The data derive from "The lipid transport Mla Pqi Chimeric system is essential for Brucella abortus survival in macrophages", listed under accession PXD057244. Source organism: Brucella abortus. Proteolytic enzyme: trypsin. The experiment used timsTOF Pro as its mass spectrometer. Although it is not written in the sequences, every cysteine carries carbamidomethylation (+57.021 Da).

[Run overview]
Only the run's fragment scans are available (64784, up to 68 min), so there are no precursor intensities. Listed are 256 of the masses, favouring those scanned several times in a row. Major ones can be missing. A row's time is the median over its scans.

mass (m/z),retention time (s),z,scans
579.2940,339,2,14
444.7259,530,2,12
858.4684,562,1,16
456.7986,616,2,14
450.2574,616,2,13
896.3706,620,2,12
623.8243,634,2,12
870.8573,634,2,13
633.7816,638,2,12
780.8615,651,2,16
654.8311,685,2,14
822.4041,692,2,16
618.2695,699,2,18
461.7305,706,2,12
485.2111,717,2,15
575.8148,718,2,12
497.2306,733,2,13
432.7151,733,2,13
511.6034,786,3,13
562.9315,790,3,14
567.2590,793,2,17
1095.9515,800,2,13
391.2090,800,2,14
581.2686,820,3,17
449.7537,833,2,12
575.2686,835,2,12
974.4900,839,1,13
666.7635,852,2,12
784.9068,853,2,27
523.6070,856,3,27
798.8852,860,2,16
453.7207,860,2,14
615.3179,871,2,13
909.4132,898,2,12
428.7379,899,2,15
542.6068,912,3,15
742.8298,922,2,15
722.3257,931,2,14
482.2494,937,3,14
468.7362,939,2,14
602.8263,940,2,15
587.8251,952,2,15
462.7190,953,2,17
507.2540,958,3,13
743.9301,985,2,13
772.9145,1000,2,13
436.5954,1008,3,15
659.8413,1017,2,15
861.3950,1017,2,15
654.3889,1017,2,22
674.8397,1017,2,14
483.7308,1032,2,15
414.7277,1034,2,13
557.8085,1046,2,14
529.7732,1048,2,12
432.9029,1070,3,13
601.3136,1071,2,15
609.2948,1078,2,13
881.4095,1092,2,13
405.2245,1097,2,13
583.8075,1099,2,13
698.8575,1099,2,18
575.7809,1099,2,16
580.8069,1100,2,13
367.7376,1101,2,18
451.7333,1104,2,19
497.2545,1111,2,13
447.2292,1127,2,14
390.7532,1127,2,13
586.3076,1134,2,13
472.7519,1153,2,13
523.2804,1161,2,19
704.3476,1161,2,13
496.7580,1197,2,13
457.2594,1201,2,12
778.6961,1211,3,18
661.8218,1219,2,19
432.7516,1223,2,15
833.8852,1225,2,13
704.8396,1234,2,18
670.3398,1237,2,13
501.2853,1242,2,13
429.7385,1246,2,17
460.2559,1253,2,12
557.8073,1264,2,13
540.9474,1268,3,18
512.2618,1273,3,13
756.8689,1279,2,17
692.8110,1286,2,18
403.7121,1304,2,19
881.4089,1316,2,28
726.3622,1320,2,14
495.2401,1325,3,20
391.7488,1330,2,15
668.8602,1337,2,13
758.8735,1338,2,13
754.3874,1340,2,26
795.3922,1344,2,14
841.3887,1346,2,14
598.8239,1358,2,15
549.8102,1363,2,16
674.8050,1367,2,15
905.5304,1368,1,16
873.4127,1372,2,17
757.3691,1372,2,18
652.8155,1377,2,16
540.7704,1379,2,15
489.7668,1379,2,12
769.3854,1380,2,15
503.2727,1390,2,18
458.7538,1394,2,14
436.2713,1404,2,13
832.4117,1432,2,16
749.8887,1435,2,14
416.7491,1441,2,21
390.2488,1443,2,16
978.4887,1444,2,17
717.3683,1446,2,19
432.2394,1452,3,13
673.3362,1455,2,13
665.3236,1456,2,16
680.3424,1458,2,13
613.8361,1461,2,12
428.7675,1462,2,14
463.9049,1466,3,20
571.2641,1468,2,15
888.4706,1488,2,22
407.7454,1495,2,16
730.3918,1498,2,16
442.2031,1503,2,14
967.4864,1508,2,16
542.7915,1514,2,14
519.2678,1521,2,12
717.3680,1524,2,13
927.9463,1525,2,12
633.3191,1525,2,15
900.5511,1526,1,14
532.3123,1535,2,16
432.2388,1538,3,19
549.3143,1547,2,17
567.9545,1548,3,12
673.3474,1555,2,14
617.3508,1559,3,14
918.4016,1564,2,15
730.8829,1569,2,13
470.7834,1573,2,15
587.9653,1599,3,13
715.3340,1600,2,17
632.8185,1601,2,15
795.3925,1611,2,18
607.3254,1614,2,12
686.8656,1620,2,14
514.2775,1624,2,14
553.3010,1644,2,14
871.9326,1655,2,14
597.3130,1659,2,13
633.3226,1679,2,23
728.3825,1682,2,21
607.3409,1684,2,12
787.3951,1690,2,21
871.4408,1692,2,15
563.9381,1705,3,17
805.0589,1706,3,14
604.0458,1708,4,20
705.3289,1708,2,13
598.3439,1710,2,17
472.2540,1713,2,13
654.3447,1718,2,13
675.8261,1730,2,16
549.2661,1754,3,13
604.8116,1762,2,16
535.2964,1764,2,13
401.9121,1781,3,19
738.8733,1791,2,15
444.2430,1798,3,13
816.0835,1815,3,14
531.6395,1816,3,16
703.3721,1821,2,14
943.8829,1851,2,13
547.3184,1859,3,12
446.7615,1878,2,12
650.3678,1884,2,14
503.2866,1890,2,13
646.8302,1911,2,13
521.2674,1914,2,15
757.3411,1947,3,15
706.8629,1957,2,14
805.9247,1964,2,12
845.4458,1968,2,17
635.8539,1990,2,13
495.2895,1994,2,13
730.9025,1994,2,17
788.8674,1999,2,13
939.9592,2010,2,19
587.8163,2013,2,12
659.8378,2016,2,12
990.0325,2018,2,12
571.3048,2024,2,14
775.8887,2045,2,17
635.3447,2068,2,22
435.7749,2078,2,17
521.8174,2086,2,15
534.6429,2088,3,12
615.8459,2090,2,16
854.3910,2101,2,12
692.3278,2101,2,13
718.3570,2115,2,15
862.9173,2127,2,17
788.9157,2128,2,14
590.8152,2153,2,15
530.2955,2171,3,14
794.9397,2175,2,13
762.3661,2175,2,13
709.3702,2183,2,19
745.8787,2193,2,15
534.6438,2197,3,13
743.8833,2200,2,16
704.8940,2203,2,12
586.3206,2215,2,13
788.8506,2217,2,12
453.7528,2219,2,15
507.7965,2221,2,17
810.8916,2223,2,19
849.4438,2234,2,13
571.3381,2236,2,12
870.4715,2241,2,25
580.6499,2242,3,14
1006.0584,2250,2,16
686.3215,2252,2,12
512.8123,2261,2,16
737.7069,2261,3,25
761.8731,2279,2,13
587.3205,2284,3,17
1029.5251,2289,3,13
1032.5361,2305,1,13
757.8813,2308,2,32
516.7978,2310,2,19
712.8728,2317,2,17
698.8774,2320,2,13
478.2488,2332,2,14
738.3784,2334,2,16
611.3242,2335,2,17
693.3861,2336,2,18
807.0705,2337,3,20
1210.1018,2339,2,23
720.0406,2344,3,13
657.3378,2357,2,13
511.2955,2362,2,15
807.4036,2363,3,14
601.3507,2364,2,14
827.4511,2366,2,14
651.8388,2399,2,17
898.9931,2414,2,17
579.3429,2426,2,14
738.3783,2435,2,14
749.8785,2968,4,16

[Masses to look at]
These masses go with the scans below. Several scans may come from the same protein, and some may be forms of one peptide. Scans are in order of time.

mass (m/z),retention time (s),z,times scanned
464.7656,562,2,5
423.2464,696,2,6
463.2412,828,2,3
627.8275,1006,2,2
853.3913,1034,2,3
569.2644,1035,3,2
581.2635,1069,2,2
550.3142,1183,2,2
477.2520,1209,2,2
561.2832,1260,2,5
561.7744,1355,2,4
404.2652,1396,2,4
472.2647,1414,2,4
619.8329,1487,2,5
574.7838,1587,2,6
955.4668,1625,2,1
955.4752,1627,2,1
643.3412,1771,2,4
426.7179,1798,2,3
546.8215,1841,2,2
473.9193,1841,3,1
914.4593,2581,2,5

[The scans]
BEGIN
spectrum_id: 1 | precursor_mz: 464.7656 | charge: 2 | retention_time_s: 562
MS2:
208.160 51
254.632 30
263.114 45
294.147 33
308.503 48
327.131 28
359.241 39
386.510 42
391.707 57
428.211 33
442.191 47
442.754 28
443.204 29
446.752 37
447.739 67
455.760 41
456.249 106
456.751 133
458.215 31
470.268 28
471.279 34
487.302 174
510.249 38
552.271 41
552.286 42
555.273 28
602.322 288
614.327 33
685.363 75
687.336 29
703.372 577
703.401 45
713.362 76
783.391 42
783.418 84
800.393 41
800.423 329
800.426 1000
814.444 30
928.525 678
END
Fragment matches:
mz,ion
359.241,y3 +LAR
487.302,y4 +Q
602.322,y5 +D
703.372,y6 +T
800.426,y7 +P
470.268,y4-NH3
685.363,y6-H2O
783.391,y7-NH3
391.707,y7-H2O++
552.271,b5-H2O
455.760,parent-H2O++
456.249,parent-NH3++
928.525,parent
428.211,DQLA internal
442.191,PTDQ internal
555.273,PTDQL internal
Peptide call: KPTDQLAR
Probability correct: 99%

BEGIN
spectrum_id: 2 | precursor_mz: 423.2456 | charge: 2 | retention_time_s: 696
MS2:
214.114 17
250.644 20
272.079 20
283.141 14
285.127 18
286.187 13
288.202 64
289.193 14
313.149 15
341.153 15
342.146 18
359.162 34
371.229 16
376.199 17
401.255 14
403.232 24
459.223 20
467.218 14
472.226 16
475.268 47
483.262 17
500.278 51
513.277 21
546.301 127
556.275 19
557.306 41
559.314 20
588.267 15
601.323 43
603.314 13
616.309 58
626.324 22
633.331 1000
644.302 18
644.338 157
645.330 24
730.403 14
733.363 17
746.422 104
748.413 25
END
Fragment matches: none made
Peptide call: no peptide assigned

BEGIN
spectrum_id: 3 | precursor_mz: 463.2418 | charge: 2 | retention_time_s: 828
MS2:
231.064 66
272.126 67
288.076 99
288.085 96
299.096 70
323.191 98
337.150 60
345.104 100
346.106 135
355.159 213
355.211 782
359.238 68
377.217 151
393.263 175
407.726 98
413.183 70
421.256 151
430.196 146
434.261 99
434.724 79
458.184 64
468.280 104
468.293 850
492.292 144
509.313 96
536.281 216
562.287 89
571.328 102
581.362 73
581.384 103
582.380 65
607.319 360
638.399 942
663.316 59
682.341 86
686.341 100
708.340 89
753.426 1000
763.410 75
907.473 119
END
Fragment matches:
mz,ion
355.211,y3 +HAK
468.293,y4 +L
581.384,y5 +L
638.399,y6 +G
753.426,y7 +D
377.217,y7++
434.724,y8++ +D
288.085,b3 +GDD
345.104,b4 +G
458.184,b5 +L
708.340,b7 +LH
430.196,a5
231.064,DD internal
421.256,GLLH internal
Peptide call: GDDGLLHAK
Probability correct: 99%

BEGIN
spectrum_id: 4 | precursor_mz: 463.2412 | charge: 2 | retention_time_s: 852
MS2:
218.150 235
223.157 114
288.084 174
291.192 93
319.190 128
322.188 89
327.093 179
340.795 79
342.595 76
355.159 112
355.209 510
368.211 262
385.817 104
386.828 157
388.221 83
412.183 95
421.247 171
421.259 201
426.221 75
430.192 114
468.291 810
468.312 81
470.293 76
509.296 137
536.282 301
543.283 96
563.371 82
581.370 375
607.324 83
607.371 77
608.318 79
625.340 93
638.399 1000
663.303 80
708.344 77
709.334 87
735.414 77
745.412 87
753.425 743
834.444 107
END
Same precursor as scan 3 and at about the same time. The peaks in common include scan 3's b3, y3, y4, y5, y6 and y7.
Fragment matches:
mz,ion
218.150,y2 +AK
355.209,y3 +H
468.291,y4 +L
581.370,y5 +L
291.192,y5++
638.399,y6 +G
753.425,y7 +D
288.084,b3 +GDD
735.414,y7-H2O
368.211,y7-H2O++
426.221,y8-NH3++
327.093,b4-H2O
322.188,LHA internal
421.259,GLLH internal
Peptide call: GDDGLLHAK
Probability correct: 99%

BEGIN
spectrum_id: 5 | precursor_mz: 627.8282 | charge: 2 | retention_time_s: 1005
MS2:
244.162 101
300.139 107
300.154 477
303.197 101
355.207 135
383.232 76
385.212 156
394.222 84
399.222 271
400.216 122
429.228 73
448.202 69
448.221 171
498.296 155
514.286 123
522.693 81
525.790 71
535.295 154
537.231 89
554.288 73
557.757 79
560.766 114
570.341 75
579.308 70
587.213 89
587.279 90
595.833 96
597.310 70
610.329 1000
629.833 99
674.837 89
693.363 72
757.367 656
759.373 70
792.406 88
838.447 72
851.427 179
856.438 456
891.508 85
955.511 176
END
Fragment matches:
mz,ion
355.207,y3 +HAK
610.329,y6 +PGT
757.367,y7 +M(ox)
856.438,y8 +V
955.511,y9 +V
300.154,b3 +DAI
399.222,b4 +V
498.296,b5 +V
693.363,y7-CH4SO
891.508,y9-CH4SO
525.790,y10-H2O++
595.833,parent-CH4SO++
Peptide call: DAIVVM(ox)PGTHAK
Probability correct: 90%

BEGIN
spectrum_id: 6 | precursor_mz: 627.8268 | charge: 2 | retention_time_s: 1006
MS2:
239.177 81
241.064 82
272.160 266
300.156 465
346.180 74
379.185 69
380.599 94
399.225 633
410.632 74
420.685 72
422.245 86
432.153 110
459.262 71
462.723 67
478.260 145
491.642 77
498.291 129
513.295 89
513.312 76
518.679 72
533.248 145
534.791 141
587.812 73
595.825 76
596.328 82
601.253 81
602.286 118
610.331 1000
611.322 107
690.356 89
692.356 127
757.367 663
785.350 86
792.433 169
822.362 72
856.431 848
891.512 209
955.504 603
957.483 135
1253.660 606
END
Same precursor as scan 5 and at about the same time. Shared peaks include scan 5's b3, b4, b5, y6, y7, y8 and y9.
Fragment matches:
mz,ion
610.331,y6
757.367,y7 +M(ox)
379.185,y7++
856.431,y8 +V
955.504,y9 +V
478.260,y9++
534.791,y10++ +I
300.156,b3 +DAI
399.225,b4 +V
498.291,b5 +V
792.433,y8-CH4SO
272.160,a3
346.180,VVM(ox) internal
459.262,IVVM(ox) internal
Peptide call: DAIVVM(ox)PGTHAK
Probability correct: 90%

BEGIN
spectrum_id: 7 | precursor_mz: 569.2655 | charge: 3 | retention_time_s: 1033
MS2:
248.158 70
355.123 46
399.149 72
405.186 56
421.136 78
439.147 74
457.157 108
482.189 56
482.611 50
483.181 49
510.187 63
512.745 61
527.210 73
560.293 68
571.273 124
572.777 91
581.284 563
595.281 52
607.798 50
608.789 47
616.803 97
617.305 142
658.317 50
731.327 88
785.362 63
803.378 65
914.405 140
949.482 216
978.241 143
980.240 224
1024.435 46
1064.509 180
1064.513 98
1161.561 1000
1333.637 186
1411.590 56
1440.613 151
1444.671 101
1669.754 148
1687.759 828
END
Fragment matches:
mz,ion
248.158,y2 +TK
949.482,y8
1064.509,y9 +D
1161.561,y10 +P
581.284,y10++
616.803,y11++ +A
1333.637,y12 +T
607.798,y11-H2O++
658.317,y12-H2O++
1444.671,y13-H2O
355.123,b3-H2O
457.157,b4-NH3
527.210,b5-H2O
1440.613,b13-H2O
617.305,y11++ iso1
Peptide call: QDETAPDVMRGEETK
Probability correct: 90%

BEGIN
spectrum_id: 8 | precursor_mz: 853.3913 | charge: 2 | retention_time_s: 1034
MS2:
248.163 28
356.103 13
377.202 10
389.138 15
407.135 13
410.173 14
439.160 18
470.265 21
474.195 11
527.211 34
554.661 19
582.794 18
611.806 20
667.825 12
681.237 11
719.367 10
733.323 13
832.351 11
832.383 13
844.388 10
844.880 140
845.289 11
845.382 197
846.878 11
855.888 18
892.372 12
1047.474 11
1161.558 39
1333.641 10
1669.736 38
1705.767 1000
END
Same neutral mass as scan 7, at another charge and at about the same time. Shared peaks include scan 7's y2, y10 and y12.
Fragment matches:
mz,ion
248.163,y2 +TK
377.202,y3 +E
719.367,y6 +RGE
1161.558,y10
1333.641,y12 +TA
1047.474,y9-NH3
527.211,b5-H2O
844.388,parent-H2O++
844.880,parent-NH3++
1705.767,parent
845.382,parent-NH3++ iso1
Peptide call: QDETAPDVMRGEETK
Probability correct: 90%

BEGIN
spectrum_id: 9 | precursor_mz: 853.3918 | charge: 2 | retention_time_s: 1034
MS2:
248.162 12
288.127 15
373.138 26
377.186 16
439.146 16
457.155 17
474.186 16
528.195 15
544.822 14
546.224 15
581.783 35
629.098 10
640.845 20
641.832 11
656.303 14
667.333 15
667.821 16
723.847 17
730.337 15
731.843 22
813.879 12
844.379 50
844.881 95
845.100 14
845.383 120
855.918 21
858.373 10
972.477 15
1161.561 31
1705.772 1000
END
Fragment matches:
mz,ion
248.162,y2 +TK
1161.561,y10
667.333,y12++ +TA
731.843,y13++ +E
373.138,b3 +QDE
474.186,b4 +T
457.155,b4-NH3
528.195,b5-NH3
844.379,parent-H2O++
844.881,parent-NH3++
1705.772,parent
845.383,parent-NH3++ iso1
Peptide call: QDETAPDVMRGEETK
Probability correct: 90%

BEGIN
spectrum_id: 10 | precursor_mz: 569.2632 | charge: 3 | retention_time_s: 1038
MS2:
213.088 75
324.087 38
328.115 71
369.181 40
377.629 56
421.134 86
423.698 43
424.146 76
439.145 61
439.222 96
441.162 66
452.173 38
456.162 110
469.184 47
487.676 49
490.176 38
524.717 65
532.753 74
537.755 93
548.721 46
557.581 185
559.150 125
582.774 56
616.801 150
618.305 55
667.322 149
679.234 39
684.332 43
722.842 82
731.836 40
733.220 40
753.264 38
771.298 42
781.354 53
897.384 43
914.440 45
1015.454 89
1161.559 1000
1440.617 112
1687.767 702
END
Same neutral mass as scan 9, at another charge and at about the same time. Shared peaks include scan 9's y10, y12++ and y13++.
Fragment matches:
mz,ion
532.753,y9++
1161.559,y10 +P
616.801,y11++ +A
667.322,y12++ +T
731.836,y13++ +E
722.842,y13-H2O++
1440.617,b13-H2O
Peptide call: QDETAPDVMRGEETK
Probability correct: 90%

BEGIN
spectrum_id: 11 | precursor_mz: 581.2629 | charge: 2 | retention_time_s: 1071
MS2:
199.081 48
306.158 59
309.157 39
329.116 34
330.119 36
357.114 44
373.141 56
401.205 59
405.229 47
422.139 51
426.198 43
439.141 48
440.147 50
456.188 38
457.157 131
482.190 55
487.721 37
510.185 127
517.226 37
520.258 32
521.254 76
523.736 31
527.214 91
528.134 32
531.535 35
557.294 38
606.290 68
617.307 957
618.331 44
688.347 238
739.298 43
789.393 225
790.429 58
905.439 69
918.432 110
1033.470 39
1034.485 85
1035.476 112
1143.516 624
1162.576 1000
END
Against scan 7, the neutral mass is about 544.26 Da lighter. Shifted by that mass, divided by the ion's charge: scan 7's y8 to 405.229 (y3 here), y9 to 520.258 (y4 here), y10 to 617.307 (y5 here), y10++ to 309.157 (y5++ here).
Fragment matches:
mz,ion
306.158,y2 +MR
405.229,y3 +V
520.258,y4 +D
617.307,y5 +P
309.157,y5++
688.347,y6 +A
789.393,y7 +T
918.432,y8 +E
1033.470,y9 +D
517.226,y9++
373.141,b3 +QDE
457.157,b4-NH3
527.214,b5-H2O
739.298,b7-H2O
Peptide call: QDETAPDVMR
Probability correct: 99%
Likely co-fragmented peptide: KEDAIGWESK, charge 2, m/z 581.79; its peaks: b5 557.294, y5 606.290, y8 905.439, y9 1034.485

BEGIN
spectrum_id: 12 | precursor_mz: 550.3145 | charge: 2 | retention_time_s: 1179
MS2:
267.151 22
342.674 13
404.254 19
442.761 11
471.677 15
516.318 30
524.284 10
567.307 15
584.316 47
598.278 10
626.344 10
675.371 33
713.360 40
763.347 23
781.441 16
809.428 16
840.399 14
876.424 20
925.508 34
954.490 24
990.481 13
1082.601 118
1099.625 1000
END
Fragment matches:
mz,ion
516.318,y4
584.316,b5
713.360,b6 +E
925.508,b8 +LV
809.428,b7-NH3
1099.625,parent
Peptide call: RLQADELVR
Probability correct: 90%

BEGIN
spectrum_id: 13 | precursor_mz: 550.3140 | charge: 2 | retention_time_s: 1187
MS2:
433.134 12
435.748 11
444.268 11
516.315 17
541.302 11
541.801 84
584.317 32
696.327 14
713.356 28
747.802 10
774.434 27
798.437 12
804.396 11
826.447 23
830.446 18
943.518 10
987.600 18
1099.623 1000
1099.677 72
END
Same precursor as scan 12 and at about the same time. Shared peaks include that scan's b5, b6 and y4.
Fragment matches:
mz,ion
516.315,y4
830.446,y7 +QAD
943.518,y8 +L
584.317,b5
713.356,b6 +E
826.447,b7 +L
696.327,b6-NH3
541.302,parent-H2O++
541.801,parent-NH3++
1099.623,parent
Peptide call: RLQADELVR
Probability correct: 99%

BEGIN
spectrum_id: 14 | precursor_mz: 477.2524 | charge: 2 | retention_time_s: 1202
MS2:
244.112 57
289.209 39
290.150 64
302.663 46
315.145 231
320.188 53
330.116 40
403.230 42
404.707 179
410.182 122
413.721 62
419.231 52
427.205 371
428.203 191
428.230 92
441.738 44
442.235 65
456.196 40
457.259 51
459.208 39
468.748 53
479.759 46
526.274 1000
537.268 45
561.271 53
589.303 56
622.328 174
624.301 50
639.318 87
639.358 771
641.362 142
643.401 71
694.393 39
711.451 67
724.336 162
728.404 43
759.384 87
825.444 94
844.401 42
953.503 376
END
Fragment matches:
mz,ion
290.150,y2 +DR
427.205,y3 +H
526.274,y4 +V
639.358,y5 +L
320.188,y5++
825.444,y6 +W
441.738,y7++ +G
315.145,b3 +AGW
428.230,b4 +L
410.182,y3-NH3
622.328,y5-NH3
404.707,y6-NH3++
953.503,parent
Peptide call: AGWLVHDR
Probability correct: 99%

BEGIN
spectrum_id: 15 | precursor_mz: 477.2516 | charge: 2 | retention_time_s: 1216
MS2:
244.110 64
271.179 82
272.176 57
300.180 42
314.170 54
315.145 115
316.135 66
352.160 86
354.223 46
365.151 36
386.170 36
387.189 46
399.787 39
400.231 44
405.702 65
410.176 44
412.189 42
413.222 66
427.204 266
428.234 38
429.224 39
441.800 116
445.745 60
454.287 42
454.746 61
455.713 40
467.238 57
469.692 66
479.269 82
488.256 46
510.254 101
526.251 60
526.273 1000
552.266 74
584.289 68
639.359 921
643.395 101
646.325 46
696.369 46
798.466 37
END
Same precursor as scan 14 and at about the same time. Shared peaks include that scan's b3, b4, y3, y4 and y5.
Fragment matches:
mz,ion
427.204,y3 +HDR
526.273,y4 +V
639.359,y5 +L
413.222,y6++ +W
315.145,b3 +AGW
428.234,b4 +L
410.176,y3-NH3
244.110,GW internal
352.160,VHD internal
Peptide call: AGWLVHDR
Probability correct: 99%

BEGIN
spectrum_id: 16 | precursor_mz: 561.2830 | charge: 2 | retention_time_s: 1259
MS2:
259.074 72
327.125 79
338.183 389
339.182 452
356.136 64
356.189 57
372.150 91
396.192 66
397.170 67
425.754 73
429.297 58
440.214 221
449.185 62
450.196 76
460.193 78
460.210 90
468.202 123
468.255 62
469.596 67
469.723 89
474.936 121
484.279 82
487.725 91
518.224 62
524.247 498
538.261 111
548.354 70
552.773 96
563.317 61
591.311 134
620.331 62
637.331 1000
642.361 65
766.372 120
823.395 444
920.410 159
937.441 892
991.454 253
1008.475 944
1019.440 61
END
Fragment matches:
mz,ion
338.183,y2 +YR
524.247,y4 +AD
637.331,y5 +L
766.372,y6 +E
823.395,y7 +G
937.441,y8 +N
1008.475,y9 +A
356.189,b4
920.410,y8-NH3
991.454,y9-NH3
552.773,parent-NH3++
372.150,ANGE internal
Peptide call: IANGELADYR
Probability correct: 99%

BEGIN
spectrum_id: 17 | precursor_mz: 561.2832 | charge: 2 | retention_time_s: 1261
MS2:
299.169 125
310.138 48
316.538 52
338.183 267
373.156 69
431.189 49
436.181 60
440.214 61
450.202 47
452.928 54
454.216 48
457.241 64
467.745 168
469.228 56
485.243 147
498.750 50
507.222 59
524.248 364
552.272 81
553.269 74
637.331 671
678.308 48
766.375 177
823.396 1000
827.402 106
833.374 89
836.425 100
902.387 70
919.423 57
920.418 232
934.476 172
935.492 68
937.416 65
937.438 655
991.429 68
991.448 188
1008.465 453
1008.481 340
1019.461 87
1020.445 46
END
The same precursor as scan 16 and at about the same time. The peaks in common include scan 16's y2, y4, y5, y6, y7, y8 and y9.
Fragment matches:
mz,ion
338.183,y2 +YR
524.248,y4 +AD
637.331,y5 +L
766.375,y6 +E
823.396,y7 +G
937.438,y8 +N
469.228,y8++
1008.481,y9 +A
299.169,b3 +IAN
436.181,y3-NH3
507.222,y4-NH3
919.423,y8-H2O
920.418,y8-NH3
991.448,y9-NH3
Peptide call: IANGELADYR
Probability correct: 99%

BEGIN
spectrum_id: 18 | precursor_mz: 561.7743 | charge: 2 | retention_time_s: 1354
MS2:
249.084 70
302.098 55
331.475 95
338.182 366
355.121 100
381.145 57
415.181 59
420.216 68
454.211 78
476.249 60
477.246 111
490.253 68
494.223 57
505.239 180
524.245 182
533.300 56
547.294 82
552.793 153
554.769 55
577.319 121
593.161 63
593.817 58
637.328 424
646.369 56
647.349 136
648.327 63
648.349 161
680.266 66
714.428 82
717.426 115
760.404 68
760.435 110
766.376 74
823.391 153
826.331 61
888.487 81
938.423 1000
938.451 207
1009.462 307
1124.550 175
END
Relative to scan 17, this peptide measures about 0.98 Da heavier. The peaks in common include that scan's y2, y4, y5, y6 and y7. Moved by the same mass: scan 17's y8 to 938.423, y9 to 1009.462.
Fragment matches:
mz,ion
338.182,y2 +YR
524.245,y4 +AD
637.328,y5 +L
766.376,y6 +E
823.391,y7 +G
938.423,y8 +N(deam)
1009.462,y9 +A
505.239,y9++
302.098,N(deam)GE internal
415.181,N(deam)GEL internal
Peptide call: IAN(deam)GELADYR
Probability correct: 99%

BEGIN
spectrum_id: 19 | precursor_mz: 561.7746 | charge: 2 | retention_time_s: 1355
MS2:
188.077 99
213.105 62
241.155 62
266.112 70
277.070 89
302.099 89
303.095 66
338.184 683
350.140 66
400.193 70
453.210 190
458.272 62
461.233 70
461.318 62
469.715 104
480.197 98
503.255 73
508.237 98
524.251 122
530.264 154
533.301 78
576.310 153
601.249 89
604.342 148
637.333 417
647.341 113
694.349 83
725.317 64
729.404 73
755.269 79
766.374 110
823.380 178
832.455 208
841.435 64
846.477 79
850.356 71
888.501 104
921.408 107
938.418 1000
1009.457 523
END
Same precursor as scan 18 and at about the same time. The peaks in common include scan 18's y2, y4, y5, y6, y8 and y9.
Fragment matches:
mz,ion
338.184,y2 +YR
453.210,y3 +D
524.251,y4 +A
637.333,y5 +L
766.374,y6 +E
938.418,y8 +N(deam)G
469.715,y8++
1009.457,y9 +A
921.408,y8-NH3
302.099,N(deam)GE internal
Peptide call: IAN(deam)GELADYR
Probability correct: 95%

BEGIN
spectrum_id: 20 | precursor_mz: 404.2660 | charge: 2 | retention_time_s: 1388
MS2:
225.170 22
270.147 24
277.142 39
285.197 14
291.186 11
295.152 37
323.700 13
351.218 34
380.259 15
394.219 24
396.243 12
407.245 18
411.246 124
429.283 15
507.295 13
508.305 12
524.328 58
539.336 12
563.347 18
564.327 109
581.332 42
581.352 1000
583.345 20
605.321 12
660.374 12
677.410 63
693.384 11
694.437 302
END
Fragment matches:
mz,ion
411.246,y3 +VHR
524.328,y4 +L
581.352,y5 +G
694.437,y6 +L
295.152,y2-NH3
394.219,y3-NH3
507.295,y4-NH3
564.327,y5-NH3
677.410,y6-NH3
Peptide call: LLGLVHR
Probability correct: 95%

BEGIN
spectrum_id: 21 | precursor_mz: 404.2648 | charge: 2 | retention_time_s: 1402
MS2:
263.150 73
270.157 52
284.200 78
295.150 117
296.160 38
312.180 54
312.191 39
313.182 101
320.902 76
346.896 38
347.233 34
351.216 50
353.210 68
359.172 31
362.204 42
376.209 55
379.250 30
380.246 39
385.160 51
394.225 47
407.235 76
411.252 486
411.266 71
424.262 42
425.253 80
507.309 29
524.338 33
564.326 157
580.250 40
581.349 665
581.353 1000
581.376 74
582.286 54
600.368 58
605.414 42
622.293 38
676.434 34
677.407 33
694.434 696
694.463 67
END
The same precursor as scan 20 and at about the same time. The peaks in common include that scan's y3, y4, y5 and y6.
Fragment matches:
mz,ion
312.180,y2 +HR
411.252,y3 +V
524.338,y4 +L
581.353,y5 +G
694.434,y6 +L
284.200,b3 +LLG
295.150,y2-NH3
394.225,y3-NH3
507.309,y4-NH3
564.326,y5-NH3
677.407,y6-NH3
Peptide call: LLGLVHR
Probability correct: 95%

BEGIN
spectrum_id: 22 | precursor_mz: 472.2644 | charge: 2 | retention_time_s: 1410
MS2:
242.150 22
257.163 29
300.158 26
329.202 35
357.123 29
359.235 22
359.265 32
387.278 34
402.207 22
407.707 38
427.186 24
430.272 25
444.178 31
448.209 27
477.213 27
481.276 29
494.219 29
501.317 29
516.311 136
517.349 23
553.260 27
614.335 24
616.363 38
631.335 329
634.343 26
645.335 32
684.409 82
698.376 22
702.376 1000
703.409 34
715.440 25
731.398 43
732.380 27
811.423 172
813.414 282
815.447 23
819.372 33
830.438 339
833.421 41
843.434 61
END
Fragment matches:
mz,ion
387.278,y3 +LVR
516.311,y4 +E
631.335,y5 +D
702.376,y6 +A
830.438,y7 +Q
242.150,b2 +LQ
257.163,y2-NH3
813.414,y7-NH3
Peptide call: LQADELVR
Probability correct: 99%

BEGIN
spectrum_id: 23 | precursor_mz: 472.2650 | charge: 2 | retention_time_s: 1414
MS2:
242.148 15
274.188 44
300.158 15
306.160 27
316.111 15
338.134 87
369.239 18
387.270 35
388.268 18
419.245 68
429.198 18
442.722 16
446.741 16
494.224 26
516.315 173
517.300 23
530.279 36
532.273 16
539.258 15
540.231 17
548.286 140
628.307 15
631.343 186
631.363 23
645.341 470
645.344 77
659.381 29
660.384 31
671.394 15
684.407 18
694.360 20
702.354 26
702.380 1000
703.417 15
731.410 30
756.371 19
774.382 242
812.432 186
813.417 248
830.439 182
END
Same precursor as scan 22 and at about the same time. The peaks in common include scan 22's b2, y3, y4, y5, y6 and y7.
Fragment matches:
mz,ion
274.188,y2 +VR
387.270,y3 +L
516.315,y4 +E
631.343,y5 +D
702.380,y6 +A
830.439,y7 +Q
242.148,b2 +LQ
812.432,y7-H2O
813.417,y7-NH3
540.231,b5-NH3
429.198,ADEL internal
Peptide call: LQADELVR
Probability correct: 99%
Likely co-fragmented peptide: AVEPELMR, charge 2, m/z 472.75; its peaks: b3 300.158, y2 306.160, y3 419.245, y4 548.286, y5 645.341, y6 774.382

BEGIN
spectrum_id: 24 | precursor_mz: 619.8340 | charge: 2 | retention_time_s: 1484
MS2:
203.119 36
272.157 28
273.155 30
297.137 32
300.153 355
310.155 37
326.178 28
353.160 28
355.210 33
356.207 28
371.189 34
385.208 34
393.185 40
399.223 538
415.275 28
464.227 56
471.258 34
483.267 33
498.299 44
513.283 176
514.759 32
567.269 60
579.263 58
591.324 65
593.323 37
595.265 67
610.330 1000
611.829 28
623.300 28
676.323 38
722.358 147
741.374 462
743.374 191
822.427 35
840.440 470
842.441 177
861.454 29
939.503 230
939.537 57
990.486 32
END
Compared with scan 6, the neutral mass is about 15.99 Da lighter. The peaks in common include that scan's b3, b4, b5 and y6. Shifted by that mass, divided by the ion's charge: scan 6's y7 to 741.374, y7++ to 371.189, y8 to 840.440, y9 to 939.503.
Fragment matches:
mz,ion
355.210,y3 +HAK
513.283,y5 +GT
610.330,y6 +P
741.374,y7 +M
371.189,y7++
840.440,y8 +V
939.503,y9 +V
300.153,b3 +DAI
399.223,b4 +V
498.299,b5 +V
822.427,y8-H2O
272.157,a3
393.185,PGTH internal
464.227,PGTHA internal
Peptide call: DAIVVMPGTHAK
Probability correct: 99%

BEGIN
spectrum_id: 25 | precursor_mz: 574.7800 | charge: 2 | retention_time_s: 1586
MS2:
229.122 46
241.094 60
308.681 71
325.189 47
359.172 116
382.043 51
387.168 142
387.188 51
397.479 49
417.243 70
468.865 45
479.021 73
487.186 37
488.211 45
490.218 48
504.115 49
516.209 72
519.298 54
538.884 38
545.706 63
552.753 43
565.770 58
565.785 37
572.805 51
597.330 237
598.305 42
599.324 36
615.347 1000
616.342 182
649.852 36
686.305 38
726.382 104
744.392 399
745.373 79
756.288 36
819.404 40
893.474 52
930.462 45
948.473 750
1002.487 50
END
Fragment matches:
mz,ion
417.243,y3 +LER
615.347,y5 +PT
744.392,y6 +E
948.473,y8 +GF
597.330,y5-H2O
726.382,y6-H2O
930.462,y8-H2O
1002.487,y9-NH3
387.168,b4-H2O
516.209,b5-H2O
565.770,parent-H2O++
Peptide call: EAGFEPTLER
Probability correct: 90%

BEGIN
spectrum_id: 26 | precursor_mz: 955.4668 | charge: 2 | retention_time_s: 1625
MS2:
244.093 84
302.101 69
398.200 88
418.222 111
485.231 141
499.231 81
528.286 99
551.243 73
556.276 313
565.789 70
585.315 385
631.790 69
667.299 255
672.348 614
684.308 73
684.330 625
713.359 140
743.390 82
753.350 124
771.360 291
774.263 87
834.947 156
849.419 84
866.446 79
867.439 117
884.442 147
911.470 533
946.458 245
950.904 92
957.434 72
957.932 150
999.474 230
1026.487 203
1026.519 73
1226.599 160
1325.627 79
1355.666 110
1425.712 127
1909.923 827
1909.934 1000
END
Fragment matches:
mz,ion
585.315,y5
672.348,y6 +S
743.390,y7 +A
911.470,y9 +PA
1026.487,y10 +D
1226.599,y12 +SL
1425.712,y15 +AGA
713.359,y15++
244.093,b2 +DQ
485.231,b4 +LQ
556.276,b5 +A
684.330,b7 +GA
771.360,b8 +S
884.442,b9 +L
999.474,b10 +D
1325.627,b14
667.299,b7-NH3
753.350,b8-H2O
866.446,b9-H2O
946.458,parent-H2O++
1909.934,parent
Peptide call: DQLQAGASLDPAASPANQR
Probability correct: 90%

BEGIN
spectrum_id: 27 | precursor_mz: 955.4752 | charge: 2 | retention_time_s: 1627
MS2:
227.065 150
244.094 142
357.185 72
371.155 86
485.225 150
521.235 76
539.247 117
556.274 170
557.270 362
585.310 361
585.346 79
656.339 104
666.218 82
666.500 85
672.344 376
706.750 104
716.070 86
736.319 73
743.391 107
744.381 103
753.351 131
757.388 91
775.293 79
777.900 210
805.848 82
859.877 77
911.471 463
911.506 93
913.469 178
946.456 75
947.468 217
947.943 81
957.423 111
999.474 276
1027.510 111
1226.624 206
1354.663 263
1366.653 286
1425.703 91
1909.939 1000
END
The same precursor as scan 26 and at about the same time. The peaks in common include scan 26's b5, b10, y5, y6, y7, y9, y12 and y15.
Fragment matches:
mz,ion
585.310,y5
672.344,y6 +S
743.391,y7 +A
911.471,y9 +PA
1226.624,y12 +SLD
1354.663,y14 +GA
1425.703,y15 +A
244.094,b2 +DQ
556.274,b5 +LQA
999.474,b10
227.065,b2-NH3
539.247,b5-NH3
753.351,b8-H2O
946.456,parent-H2O++
1909.939,parent
Peptide call: DQLQAGASLDPAASPANQR
Probability correct: 90%

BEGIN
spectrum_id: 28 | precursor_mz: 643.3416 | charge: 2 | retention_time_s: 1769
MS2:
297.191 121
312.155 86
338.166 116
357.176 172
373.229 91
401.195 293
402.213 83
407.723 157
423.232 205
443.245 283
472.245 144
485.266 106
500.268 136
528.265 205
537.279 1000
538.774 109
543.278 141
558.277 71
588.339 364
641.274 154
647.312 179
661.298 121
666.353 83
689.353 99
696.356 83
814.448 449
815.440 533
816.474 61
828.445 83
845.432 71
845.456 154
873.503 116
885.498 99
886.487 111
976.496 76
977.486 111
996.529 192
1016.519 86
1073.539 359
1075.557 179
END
Fragment matches:
mz,ion
588.339,y5
814.448,y7 +PE
407.723,y7++
443.245,y8++ +A
401.195,b4
472.245,b5 +A
996.529,y9-H2O
Peptide call: ASLEAPELVSNR
Probability correct: 90%

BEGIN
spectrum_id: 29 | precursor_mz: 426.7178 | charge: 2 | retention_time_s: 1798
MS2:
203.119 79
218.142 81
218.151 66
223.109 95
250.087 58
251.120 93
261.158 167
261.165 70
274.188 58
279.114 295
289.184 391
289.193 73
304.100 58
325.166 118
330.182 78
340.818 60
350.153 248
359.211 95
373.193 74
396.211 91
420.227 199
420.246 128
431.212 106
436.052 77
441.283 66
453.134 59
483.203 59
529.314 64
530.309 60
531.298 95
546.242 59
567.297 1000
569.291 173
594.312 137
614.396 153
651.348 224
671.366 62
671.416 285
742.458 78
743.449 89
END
Fragment matches:
mz,ion
218.151,y2 +AK
289.184,y3 +A
420.227,y4 +M
567.297,y5 +F
546.242,b5-H2O
350.153,FMA internal
Peptide call: DGLFMAAK
Probability correct: 98%

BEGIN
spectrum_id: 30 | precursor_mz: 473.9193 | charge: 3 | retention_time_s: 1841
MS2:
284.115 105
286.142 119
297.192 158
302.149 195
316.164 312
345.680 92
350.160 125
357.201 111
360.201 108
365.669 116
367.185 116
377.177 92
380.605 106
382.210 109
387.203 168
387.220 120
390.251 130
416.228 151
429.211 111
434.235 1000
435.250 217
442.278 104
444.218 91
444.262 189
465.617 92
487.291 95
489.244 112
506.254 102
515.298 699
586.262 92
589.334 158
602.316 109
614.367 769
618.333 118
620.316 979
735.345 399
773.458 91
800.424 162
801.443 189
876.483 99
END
Fragment matches:
mz,ion
434.235,y4
620.316,y5 +W
735.345,y6 +D
444.262,b4
515.298,b5 +A
614.367,b6 +V
800.424,b8 +AD
416.228,y4-H2O
302.149,y5-NH3++
444.218,y8-H2O++
286.142,VAD internal
316.164,PFA internal
387.203,PFAA internal
Peptide call: KPFAAVADWGTTR
Probability correct: 99%

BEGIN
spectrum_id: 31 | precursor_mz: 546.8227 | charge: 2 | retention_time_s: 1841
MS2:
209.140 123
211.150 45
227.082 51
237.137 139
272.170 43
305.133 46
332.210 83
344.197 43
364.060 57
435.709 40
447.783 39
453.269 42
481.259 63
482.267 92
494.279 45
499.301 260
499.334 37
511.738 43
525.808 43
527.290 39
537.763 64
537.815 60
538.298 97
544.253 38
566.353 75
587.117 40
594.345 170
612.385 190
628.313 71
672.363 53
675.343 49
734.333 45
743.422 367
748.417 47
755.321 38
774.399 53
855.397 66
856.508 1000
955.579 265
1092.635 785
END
Fragment matches:
mz,ion
499.301,y5
612.385,y6 +L
743.422,y7 +M
856.508,y8 +I
955.579,y9 +V
237.137,b2 +HV
481.259,b4 +IM
594.345,b5 +L
748.417,b7 +PG
332.210,b3-H2O
209.140,a2
453.269,a4
566.353,a5
537.815,parent-H2O++
1092.635,parent
Peptide call: HVIMLPGVAR
Probability correct: 99%

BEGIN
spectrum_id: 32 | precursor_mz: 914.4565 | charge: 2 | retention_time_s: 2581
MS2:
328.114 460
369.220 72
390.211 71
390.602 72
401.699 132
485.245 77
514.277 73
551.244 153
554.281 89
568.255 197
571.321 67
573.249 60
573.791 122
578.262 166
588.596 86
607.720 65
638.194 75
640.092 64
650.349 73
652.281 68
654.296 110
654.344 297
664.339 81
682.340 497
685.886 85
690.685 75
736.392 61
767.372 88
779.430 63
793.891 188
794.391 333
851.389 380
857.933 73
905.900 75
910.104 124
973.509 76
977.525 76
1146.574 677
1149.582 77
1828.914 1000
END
Fragment matches:
mz,ion
390.211,y4
578.262,y6 +GM
851.389,y8 +IC
1146.574,y11 +PVV
573.791,y11++
793.891,y15++
857.933,y17++ +GA
682.340,b7
977.525,b10 +PVV
551.244,b6-H2O
664.339,b7-H2O
654.344,a7
328.114,PDD internal
794.391,y15++ iso1
Peptide call: LGAPDDLPVVICGMAGSR
Probability correct: 90%

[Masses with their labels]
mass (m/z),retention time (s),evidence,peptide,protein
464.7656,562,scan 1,KPTDQLAR,dgoK
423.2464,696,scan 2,unassigned,-
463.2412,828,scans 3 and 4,GDDGLLHAK,dgoK
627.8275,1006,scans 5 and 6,DAIVVM(ox)PGTHAK,dgoK
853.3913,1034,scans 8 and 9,QDETAPDVMRGEETK,dgoK
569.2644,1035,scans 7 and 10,QDETAPDVMRGEETK,dgoK
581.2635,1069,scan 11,QDETAPDVMR,dgoK
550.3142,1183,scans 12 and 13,RLQADELVR,dgoK
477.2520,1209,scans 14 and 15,AGWLVHDR,dgoK
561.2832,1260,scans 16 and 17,IANGELADYR,dgoK
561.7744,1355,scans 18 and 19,IAN(deam)GELADYR,dgoK
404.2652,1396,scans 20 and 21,LLGLVHR,dgoK
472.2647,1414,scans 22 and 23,LQADELVR,dgoK
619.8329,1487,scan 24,DAIVVMPGTHAK,dgoK
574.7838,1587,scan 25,EAGFEPTLER,dgoK
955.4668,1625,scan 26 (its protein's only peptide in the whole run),DQLQAGASLDPAASPANQR,Hypothetical membrane protein (Q57BW0) (rests on one peptide)
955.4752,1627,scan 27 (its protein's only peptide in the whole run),DQLQAGASLDPAASPANQR,Hypothetical membrane protein (Q57BW0) (rests on one peptide)
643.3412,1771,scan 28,ASLEAPELVSNR,dgoK
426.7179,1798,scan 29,DGLFMAAK,dgoK
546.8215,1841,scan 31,HVIMLPGVAR,dgoK
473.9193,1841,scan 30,KPFAAVADWGTTR,dgoK
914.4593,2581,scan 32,LGAPDDLPVVICGMAGSR,dgoK

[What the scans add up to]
- Scans 1, 3, 4, 5, 6, 7, 8, 9, 10, 11, 12, 13, 14, 15, 16, 17, 18, 19, 20, 21, 22, 23, 24, 25, 28, 29, 30, 31 and 32: 16 peptides of DgoK, 2-dehydro-3-deoxygalactonokinase (dgoK, Q579F6). These scans cover residues 6-18, 36-54, 59-76, 106-137, 141-152, 156-165, 205-216, 222-237 and 285-301 of its 309 residues.